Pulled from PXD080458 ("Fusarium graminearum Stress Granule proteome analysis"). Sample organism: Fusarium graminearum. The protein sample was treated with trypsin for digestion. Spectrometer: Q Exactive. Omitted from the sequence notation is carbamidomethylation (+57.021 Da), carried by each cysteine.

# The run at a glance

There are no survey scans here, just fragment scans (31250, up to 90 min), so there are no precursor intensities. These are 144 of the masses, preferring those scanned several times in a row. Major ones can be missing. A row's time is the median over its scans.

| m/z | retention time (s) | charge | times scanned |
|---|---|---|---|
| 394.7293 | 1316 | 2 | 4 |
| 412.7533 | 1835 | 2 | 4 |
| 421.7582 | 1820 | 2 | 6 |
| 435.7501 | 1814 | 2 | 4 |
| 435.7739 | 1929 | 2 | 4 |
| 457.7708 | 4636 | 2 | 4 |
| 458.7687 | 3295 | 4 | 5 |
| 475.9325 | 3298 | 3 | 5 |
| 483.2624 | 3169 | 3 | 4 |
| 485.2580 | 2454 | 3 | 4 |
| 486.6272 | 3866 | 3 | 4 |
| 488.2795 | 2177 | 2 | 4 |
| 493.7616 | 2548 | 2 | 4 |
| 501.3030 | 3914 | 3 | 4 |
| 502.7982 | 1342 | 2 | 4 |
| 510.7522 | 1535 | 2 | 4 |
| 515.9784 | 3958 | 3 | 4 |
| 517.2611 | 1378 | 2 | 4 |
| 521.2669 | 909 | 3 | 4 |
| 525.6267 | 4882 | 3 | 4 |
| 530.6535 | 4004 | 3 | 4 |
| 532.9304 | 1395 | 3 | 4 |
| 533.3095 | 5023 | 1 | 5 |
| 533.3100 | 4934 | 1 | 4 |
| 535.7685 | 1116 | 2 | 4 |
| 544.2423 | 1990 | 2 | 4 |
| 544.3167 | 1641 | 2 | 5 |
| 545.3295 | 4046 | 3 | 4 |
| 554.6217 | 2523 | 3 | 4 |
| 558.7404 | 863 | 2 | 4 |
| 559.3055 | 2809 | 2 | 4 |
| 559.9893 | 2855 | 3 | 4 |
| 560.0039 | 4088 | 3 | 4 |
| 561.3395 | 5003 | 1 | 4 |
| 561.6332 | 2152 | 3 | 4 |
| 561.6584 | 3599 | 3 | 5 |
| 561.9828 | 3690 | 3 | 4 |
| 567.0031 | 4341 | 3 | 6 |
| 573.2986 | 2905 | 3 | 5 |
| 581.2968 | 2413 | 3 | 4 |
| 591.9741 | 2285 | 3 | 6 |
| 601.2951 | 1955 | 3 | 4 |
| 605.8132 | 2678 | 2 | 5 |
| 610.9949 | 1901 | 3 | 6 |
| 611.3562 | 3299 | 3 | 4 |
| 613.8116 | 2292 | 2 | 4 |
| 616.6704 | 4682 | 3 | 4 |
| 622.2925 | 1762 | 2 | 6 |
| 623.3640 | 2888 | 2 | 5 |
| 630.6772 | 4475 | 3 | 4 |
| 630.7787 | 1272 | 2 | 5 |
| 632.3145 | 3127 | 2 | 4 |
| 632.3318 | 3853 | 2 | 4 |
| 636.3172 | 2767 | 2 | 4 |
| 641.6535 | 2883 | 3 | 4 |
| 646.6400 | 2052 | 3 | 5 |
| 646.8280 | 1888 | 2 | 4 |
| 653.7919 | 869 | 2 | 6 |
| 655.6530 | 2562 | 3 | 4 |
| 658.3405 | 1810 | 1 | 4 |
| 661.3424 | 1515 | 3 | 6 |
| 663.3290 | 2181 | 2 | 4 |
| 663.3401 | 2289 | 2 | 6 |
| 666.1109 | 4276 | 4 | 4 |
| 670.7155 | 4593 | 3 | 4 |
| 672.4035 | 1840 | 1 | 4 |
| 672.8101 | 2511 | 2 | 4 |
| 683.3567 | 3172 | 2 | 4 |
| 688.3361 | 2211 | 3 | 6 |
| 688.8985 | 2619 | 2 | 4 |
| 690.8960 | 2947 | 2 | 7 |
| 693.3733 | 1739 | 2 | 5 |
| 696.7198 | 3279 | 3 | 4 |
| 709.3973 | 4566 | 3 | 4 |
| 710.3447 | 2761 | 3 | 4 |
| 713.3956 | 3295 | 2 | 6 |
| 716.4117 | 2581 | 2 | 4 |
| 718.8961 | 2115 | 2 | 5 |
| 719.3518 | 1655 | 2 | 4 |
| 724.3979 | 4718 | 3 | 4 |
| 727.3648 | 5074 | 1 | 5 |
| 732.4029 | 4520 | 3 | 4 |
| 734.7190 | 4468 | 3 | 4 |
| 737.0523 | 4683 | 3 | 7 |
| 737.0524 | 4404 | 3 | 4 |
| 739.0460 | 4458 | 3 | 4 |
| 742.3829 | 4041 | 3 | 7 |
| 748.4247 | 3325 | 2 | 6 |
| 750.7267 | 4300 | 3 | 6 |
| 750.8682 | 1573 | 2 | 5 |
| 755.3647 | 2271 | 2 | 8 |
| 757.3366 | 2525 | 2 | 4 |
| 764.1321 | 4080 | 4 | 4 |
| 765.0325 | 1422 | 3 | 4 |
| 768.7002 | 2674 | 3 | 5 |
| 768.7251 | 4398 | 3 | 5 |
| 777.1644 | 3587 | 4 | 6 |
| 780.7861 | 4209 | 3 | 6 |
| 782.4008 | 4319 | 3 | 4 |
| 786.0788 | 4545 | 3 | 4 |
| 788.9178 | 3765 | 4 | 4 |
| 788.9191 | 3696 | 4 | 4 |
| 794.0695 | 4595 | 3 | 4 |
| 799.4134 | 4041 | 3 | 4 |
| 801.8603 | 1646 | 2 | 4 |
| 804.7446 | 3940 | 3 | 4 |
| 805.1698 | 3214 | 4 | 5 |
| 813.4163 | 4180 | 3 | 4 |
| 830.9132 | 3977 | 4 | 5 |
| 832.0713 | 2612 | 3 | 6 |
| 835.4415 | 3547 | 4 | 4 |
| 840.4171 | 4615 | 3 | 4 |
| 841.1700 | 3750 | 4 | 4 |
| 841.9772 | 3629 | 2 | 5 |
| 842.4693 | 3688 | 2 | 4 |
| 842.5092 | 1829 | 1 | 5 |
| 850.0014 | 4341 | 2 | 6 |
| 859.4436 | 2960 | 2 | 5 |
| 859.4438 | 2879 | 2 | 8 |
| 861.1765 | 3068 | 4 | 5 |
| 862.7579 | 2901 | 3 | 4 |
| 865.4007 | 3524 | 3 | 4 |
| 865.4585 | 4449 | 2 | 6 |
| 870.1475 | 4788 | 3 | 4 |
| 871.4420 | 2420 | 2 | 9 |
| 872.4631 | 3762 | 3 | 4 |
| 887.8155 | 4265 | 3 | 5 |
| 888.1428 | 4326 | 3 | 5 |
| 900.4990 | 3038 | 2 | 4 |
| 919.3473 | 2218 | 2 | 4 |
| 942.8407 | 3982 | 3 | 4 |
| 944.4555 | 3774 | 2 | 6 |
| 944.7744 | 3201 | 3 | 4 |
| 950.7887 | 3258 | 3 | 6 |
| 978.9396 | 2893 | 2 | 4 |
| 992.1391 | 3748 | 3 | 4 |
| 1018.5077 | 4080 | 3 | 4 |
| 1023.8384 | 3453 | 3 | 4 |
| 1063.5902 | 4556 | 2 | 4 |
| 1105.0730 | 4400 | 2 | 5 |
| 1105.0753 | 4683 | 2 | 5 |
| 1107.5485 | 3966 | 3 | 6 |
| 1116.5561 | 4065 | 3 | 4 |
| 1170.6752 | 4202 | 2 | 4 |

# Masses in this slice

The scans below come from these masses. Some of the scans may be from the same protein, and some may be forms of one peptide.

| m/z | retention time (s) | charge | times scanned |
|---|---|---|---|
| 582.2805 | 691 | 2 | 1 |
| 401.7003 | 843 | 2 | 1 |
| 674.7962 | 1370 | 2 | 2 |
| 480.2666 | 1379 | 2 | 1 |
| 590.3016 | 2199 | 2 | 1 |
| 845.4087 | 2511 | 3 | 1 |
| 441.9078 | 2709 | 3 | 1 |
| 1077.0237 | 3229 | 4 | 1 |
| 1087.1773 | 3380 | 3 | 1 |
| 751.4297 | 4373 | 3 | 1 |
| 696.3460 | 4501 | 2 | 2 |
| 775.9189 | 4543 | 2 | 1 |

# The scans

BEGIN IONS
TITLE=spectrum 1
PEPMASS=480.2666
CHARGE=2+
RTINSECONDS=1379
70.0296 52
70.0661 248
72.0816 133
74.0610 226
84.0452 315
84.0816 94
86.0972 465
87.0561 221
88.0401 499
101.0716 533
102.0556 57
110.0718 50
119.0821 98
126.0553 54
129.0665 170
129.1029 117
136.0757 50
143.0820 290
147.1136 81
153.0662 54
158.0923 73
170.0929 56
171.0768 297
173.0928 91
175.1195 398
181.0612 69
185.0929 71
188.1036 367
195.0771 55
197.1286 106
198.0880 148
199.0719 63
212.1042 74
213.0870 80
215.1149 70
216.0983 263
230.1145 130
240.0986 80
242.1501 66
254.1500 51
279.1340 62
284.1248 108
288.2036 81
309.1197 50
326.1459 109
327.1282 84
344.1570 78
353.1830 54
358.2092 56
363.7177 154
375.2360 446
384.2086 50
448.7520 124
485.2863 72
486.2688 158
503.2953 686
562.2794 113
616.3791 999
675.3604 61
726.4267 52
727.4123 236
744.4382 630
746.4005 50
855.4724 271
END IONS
Fragment ions:
* 74.0610 = Imm-T
* 84.0452 = Imm-Q-NH3
* 86.0972 = Imm-L/I
* 87.0561 = a1
* 101.0716 = Imm-Q
* 158.0923 = y1-NH3
* 175.1195 = y1
* 188.1036 = a2
* 198.0880 = b2-H2O
* 199.0719 = b2-NH3
* 212.1042 = int(TQ-H2O)
* 216.0983 = b2
* 230.1145 = int(TQ)
* 242.1501 = int(QL)
* 288.2036 = y2
* 326.1459 = b3-H2O
* 327.1282 = b3-NH3
* 344.1570 = b3
* 358.2092 = y3-NH3
* 363.7177 = y6-H2O(2+)
* 375.2360 = y3
* 485.2863 = y4-H2O
* 486.2688 = y4-NH3
* 503.2953 = y4
* 616.3791 = y5
* 726.4267 = y6-H2O
* 727.4123 = y6-NH3
* 744.4382 = y6
What it could be: {"NTQLQSLR": "98%"}
Probable second peptide in the scan: DPAIQMQR, 2+, precursor 479.74. Ions: b2 213.0870, b3 284.1248, y4 562.2794, y5 675.3604, y6 746.4005

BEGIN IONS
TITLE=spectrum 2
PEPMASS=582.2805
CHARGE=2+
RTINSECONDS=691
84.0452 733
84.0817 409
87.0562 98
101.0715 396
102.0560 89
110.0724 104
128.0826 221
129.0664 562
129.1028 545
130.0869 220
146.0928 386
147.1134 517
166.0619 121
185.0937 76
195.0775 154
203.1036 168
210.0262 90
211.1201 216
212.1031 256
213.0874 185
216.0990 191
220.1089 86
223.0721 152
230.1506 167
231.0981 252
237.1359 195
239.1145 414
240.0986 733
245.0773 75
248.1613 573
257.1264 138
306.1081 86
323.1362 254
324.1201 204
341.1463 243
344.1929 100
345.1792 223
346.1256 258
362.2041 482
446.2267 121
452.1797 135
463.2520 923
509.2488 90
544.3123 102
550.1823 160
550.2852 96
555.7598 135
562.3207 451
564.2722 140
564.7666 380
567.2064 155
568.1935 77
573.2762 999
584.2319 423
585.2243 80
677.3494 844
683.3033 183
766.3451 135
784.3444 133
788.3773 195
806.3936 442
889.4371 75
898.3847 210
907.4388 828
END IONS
Fragment ions:
* 84.0452 = Imm-E-H2O
* 84.0817 = Imm-K-NH3
* 87.0562 = Imm-N
* 101.0715 = a1
* 102.0560 = Imm-E
* 129.1028 = y1-H2O
* 130.0869 = y1-NH3
* 147.1134 = y1
* 203.1036 = int(TE-CO)
* 213.0874 = int(TE-H2O)
* 216.0990 = int(TN)
* 230.1506 = y2-H2O
* 231.0981 = int(TE)
* 239.1145 = b2-H2O
* 240.0986 = b2-NH3
* 245.0773 = int(ED)
* 248.1613 = y2
* 257.1264 = b2
* 341.1463 = b3-NH3
* 344.1929 = y3-H2O
* 345.1792 = y3-NH3
* 346.1256 = int(TED)
* 362.2041 = y3
* 446.2267 = y4-NH3
* 463.2520 = y4
* 509.2488 = y9-H2O(2+)
* 544.3123 = y5-H2O
* 562.3207 = y5
* 573.2762 = precursor-H2O(2+)
* 584.2319 = b5-H2O
* 677.3494 = y6
* 683.3033 = b6-H2O
* 784.3444 = b7-H2O
* 788.3773 = y7-H2O
* 806.3936 = y7
* 889.4371 = y8-H2O
* 898.3847 = b8-H2O
* 907.4388 = y8
What it could be: {"QQTEDVTNTK": "99%"}

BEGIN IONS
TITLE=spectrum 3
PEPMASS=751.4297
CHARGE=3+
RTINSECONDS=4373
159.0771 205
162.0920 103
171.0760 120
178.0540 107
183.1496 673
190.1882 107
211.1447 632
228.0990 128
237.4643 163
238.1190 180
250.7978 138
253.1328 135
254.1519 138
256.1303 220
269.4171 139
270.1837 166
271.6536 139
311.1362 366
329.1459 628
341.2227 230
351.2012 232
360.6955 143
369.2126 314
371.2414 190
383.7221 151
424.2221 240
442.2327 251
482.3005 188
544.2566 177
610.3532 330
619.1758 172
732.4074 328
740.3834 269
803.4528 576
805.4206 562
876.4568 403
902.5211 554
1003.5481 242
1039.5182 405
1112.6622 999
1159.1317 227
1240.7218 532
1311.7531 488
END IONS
Fragment ions:
* 159.0771 = b2
* 228.0990 = b3-H2O
* 238.1190 = int(PAS-H2O)
* 256.1303 = int(PAS)
* 329.1459 = b4-H2O
* 369.2126 = int(IPAS)
* 442.2327 = b5-H2O
* 482.3005 = int(PASLI)
* 732.4074 = y6
* 803.4528 = y7
* 902.5211 = y8
* 1112.6622 = y10
* 1240.7218 = y12
* 1311.7531 = y13
What it could be: {"ASSTIPASLIAGAPIVATEELLK": "90%"}

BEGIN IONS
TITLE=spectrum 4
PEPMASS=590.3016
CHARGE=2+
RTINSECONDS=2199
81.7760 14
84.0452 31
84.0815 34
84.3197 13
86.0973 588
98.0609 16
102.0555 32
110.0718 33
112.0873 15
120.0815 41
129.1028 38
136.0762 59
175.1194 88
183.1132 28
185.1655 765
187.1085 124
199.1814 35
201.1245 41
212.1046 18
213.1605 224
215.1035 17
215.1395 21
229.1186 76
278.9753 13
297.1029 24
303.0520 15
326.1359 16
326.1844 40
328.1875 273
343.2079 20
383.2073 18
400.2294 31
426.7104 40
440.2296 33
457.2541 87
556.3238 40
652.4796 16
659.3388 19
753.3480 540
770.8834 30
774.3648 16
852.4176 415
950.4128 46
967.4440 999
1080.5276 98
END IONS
Fragment ions: none
What it could be: unidentified

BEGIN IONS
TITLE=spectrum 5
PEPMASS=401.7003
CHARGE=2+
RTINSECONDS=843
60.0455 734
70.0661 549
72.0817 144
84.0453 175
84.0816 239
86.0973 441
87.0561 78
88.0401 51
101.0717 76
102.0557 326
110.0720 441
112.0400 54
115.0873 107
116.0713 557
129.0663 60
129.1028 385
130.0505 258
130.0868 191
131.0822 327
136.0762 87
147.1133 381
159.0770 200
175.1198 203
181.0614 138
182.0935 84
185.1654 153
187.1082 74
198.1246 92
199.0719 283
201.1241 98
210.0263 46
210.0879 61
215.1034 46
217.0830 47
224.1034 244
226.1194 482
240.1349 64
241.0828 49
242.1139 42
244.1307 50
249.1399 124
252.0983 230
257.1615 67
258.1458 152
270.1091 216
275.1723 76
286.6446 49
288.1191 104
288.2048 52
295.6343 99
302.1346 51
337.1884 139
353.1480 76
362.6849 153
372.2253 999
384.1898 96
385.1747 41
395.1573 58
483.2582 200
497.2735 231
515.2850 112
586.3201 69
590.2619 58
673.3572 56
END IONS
Fragment ions:
* 60.0455 = a1
* 70.0661 = Imm-P
* 72.0817 = Imm-V
* 84.0453 = Imm-E-H2O
* 84.0816 = Imm-K-NH3
* 88.0401 = Imm-D
* 101.0717 = Imm-Q
* 102.0557 = Imm-E
* 129.1028 = y1-H2O
* 130.0868 = y1-NH3
* 147.1133 = y1
* 187.1082 = b2
* 257.1615 = y2-H2O
* 258.1458 = y2-NH3
* 275.1723 = y2
* 302.1346 = b3
* 372.2253 = y3
* 483.2582 = y4-H2O
What it could be: {"SVDEPQK": "65%"}

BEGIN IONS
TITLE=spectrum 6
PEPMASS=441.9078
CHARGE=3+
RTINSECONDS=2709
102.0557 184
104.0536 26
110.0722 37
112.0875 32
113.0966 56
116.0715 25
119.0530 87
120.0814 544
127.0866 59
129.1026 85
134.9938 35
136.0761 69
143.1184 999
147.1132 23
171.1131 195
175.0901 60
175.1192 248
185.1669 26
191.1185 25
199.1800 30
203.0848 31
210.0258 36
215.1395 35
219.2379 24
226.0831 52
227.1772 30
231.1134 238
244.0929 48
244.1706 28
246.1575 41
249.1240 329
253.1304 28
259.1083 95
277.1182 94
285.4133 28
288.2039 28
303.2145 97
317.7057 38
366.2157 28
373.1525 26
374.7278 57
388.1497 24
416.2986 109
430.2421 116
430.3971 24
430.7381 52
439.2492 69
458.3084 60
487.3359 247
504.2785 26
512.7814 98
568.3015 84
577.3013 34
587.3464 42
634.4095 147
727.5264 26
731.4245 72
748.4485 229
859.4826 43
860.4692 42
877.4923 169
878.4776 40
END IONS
Fragment ions:
* 102.0557 = Imm-E
* 112.0875 = Imm-R-NH3
* 120.0814 = Imm-F
* 143.1184 = a2
* 171.1131 = b2
* 175.1192 = y1
* 226.0831 = int(EN-H2O)
* 244.0929 = int(EN)
* 244.1706 = y4(2+)
* 249.1240 = int(EF-CO)
* 259.1083 = int(EF-H2O)
* 277.1182 = int(EF)
* 303.2145 = y2
* 317.7057 = y5(2+)
* 366.2157 = y6-NH3(2+)
* 374.7278 = y6(2+)
* 416.2986 = y3
* 430.2421 = y7-H2O(2+)
* 430.7381 = y7-NH3(2+)
* 439.2492 = y7(2+)
* 487.3359 = y4
* 512.7814 = y8(2+)
* 568.3015 = y9-H2O(2+)
* 577.3013 = y9(2+)
* 634.4095 = y5
* 731.4245 = y6-NH3
* 748.4485 = y6
* 859.4826 = y7-H2O
* 860.4692 = y7-NH3
* 877.4923 = y7
What it could be: {"GLEFENFALKR": "99%"}

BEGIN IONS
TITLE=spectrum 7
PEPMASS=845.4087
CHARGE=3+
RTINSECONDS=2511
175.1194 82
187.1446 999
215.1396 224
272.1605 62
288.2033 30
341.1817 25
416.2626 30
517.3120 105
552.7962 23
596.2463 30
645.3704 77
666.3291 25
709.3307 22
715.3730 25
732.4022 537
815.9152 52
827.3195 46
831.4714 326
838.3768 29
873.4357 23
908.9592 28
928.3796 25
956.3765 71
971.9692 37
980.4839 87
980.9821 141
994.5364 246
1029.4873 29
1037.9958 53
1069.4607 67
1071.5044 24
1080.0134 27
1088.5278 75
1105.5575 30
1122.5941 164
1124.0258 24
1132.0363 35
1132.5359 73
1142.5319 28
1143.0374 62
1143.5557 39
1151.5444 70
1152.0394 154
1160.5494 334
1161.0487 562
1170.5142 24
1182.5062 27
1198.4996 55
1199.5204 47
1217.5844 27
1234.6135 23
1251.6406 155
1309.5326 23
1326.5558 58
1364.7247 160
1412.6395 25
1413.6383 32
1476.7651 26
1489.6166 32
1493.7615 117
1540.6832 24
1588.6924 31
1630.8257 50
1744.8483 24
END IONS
Fragment ions:
* 175.1194 = y1
* 187.1446 = a2
* 215.1396 = b2
* 272.1605 = b3
* 288.2033 = y2
* 341.1817 = b4-H2O
* 416.2626 = y3
* 517.3120 = y4
* 552.7962 = y9-H2O(2+)
* 645.3704 = y5
* 715.3730 = y6-NH3
* 732.4022 = y6
* 815.9152 = y13(2+)
* 831.4714 = y7
* 971.9692 = y17-NH3(2+)
* 980.4839 = y17(2+)
* 980.9821 = y17(2+) 13C
* 994.5364 = y8
* 1029.4873 = y18-NH3(2+)
* 1037.9958 = y18(2+)
* 1080.0134 = y19-NH3(2+)
* 1088.5278 = y19(2+)
* 1105.5575 = y9-NH3
* 1122.5941 = y9
* 1124.0258 = b21(2+)
* 1132.0363 = y20(2+)
* 1132.5359 = y20(2+) 13C
* 1151.5444 = y21-H2O(2+)
* 1152.0394 = y21-NH3(2+)
* 1160.5494 = y21(2+)
* 1161.0487 = y21(2+) 13C
* 1170.5142 = b12
* 1234.6135 = y10-NH3
* 1251.6406 = y10
* 1364.7247 = y11
* 1412.6395 = b14
* 1413.6383 = b14 13C
* 1493.7615 = y12
* 1540.6832 = b15
* 1630.8257 = y13
What it could be: {"TLGSTDGSANHELEQYVSQTQIR": "99%"}

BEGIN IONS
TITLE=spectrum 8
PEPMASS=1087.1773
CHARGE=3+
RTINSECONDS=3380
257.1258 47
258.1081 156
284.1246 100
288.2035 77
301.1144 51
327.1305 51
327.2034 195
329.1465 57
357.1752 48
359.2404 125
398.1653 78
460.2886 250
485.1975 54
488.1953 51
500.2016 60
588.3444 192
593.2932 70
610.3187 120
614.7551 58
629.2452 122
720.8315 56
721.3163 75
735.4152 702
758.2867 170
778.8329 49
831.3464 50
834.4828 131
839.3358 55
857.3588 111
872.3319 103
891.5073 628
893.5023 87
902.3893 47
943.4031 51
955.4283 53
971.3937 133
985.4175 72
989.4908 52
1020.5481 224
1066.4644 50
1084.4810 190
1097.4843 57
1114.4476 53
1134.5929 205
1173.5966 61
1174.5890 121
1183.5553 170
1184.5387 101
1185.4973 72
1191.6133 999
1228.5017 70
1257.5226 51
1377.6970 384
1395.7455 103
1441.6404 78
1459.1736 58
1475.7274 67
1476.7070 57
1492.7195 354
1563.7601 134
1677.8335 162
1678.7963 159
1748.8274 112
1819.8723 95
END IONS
Fragment ions:
* 257.1258 = int(AAN)
* 258.1081 = int(QE)
* 284.1246 = int(PDA)
* 288.2035 = y2
* 301.1144 = int(NAD)
* 327.1305 = int(NPD)
* 327.2034 = b3
* 329.1465 = int(QEA)
* 357.1752 = int(EVQ)
* 359.2404 = y3
* 398.1653 = int(NPDA)
* 460.2886 = y4
* 500.2016 = int(PDASE)
* 588.3444 = y5
* 593.2932 = b6-NH3
* 610.3187 = b6
* 629.2452 = int(PDASEE)
* 735.4152 = y6
* 834.4828 = y7
* 891.5073 = y8
* 1020.5481 = y9
* 1066.4644 = b10-H2O
* 1084.4810 = b10
* 1134.5929 = y10
* 1173.5966 = y11-H2O
* 1174.5890 = y11-NH3
* 1183.5553 = b11
* 1191.6133 = y11
* 1377.6970 = y12
* 1492.7195 = y13
* 1563.7601 = y14
* 1748.8274 = y16
* 1819.8723 = y17
What it could be: {"IVNPDASEEEVQEAANADWGNEGVFQTALR": "99%"}

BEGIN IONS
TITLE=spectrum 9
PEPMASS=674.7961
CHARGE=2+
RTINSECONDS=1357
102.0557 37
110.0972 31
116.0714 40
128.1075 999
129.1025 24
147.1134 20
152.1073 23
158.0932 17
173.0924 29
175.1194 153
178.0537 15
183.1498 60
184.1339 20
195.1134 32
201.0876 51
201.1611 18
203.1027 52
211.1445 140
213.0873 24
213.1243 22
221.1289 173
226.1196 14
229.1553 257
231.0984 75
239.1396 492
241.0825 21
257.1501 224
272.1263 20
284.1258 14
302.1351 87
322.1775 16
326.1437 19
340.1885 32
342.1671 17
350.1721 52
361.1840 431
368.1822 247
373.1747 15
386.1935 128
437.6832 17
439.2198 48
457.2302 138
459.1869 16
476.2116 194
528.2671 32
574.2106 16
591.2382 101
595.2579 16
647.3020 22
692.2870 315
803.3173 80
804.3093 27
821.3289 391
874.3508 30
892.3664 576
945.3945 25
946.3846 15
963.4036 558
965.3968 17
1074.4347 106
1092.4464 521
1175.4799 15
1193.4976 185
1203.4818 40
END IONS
Fragment ions:
* 102.0557 = Imm-E
* 158.0932 = y1-NH3
* 175.1194 = y1
* 361.1840 = y3
* 459.1869 = y4-NH3
* 476.2116 = y4
* 945.3945 = y8-H2O
* 946.3846 = y8-NH3
* 963.4036 = y8
What it could be: {"GDGRDESRDEGR": "50%"}

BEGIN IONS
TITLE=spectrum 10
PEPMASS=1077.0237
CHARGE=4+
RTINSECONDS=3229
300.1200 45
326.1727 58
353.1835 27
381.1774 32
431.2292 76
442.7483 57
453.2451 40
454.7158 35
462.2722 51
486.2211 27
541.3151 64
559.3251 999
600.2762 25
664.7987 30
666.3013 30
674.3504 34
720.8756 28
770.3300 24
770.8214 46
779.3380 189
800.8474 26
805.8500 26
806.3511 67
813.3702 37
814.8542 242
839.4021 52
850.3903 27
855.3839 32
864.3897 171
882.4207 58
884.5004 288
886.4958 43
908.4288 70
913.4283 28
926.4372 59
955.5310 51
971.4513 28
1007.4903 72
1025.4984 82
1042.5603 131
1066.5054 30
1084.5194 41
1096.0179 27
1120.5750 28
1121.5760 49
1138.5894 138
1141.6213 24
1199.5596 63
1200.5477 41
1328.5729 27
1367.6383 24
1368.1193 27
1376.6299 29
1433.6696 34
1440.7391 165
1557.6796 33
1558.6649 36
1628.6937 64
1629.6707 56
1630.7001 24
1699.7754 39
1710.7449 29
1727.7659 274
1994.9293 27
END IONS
Fragment ions: none
What it could be: unassigned

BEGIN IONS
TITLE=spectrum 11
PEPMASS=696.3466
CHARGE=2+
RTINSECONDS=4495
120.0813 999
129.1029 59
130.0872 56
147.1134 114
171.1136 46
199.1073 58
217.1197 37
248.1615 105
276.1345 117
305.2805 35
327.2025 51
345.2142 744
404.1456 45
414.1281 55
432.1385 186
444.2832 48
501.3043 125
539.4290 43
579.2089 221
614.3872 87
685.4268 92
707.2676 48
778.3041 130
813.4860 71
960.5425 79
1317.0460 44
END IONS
Fragment ions: none
What it could be: unassigned

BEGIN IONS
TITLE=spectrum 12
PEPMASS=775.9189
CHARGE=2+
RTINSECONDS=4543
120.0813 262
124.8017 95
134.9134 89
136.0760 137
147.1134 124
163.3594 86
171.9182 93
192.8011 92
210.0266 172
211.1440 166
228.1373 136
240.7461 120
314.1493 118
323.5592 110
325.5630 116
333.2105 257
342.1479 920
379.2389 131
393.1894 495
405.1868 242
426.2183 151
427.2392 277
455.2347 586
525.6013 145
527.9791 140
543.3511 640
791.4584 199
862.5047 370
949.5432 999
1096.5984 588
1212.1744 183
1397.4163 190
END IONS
Fragment ions:
* 120.0813 = Imm-F
* 147.1134 = y1
* 211.1440 = int(PL)
* 314.1493 = a3
* 333.2105 = y3
* 342.1479 = b3
* 427.2392 = a4
* 455.2347 = b4
* 543.3511 = y5
* 791.4584 = y7
* 862.5047 = y8
* 949.5432 = y9
* 1096.5984 = y10
What it could be: {"[Gln->pyro-Glu]-QVMLFSATFPLSVK": "99%"}

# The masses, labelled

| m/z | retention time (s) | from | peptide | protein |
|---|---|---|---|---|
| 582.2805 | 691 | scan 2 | QQTEDVTNTK | DHH1 |
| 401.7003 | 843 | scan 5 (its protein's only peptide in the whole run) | SVDEPQK (uncertain) | Galactose oxidase (A0A4E9D1Z2), if the peptide is right (rests on one peptide) |
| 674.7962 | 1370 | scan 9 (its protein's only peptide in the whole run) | GDGRDESRDEGR (only a guess) | Uncharacterized protein (A0A9N8RB96), if the peptide is right (rests on one peptide) |
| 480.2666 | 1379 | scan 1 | NTQLQSLR | t-SNARE coiled-coil homology domain-containing protein (A0A2H3GLU6) |
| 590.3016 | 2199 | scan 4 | no label | - |
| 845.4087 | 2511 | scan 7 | TLGSTDGSANHELEQYVSQTQIR | t-SNARE coiled-coil homology domain-containing protein (A0A2H3GLU6) |
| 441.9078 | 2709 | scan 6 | GLEFENFALKR | DHH1 |
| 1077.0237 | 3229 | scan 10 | no label | - |
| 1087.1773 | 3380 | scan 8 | IVNPDASEEEVQEAANADWGNEGVFQTALR | t-SNARE coiled-coil homology domain-containing protein (A0A2H3GLU6) |
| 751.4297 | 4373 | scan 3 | ASSTIPASLIAGAPIVATEELLK | Glycosyl transferase family 1 domain-containing protein (A0A2H3H156) |
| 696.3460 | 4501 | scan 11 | no label | - |
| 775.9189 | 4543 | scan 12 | [Gln->pyro-Glu]-QVMLFSATFPLSVK | DHH1 |

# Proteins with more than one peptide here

- Scans 1, 7 and 8: 3 peptides of t-SNARE coiled-coil homology domain-containing protein (FUG_LOCUS179094, A0A2H3GLU6, Gibberella zeae). These scans cover residues 90-112, 139-146 and 177-206 of its 319 residues.
- Scans 2, 6 and 12: 3 peptides of ATP-dependent RNA helicase DHH1 (DHH1, Q4HW67, Gibberella zeae). These scans cover residues 38-58 and 224-237 of its 522 residues.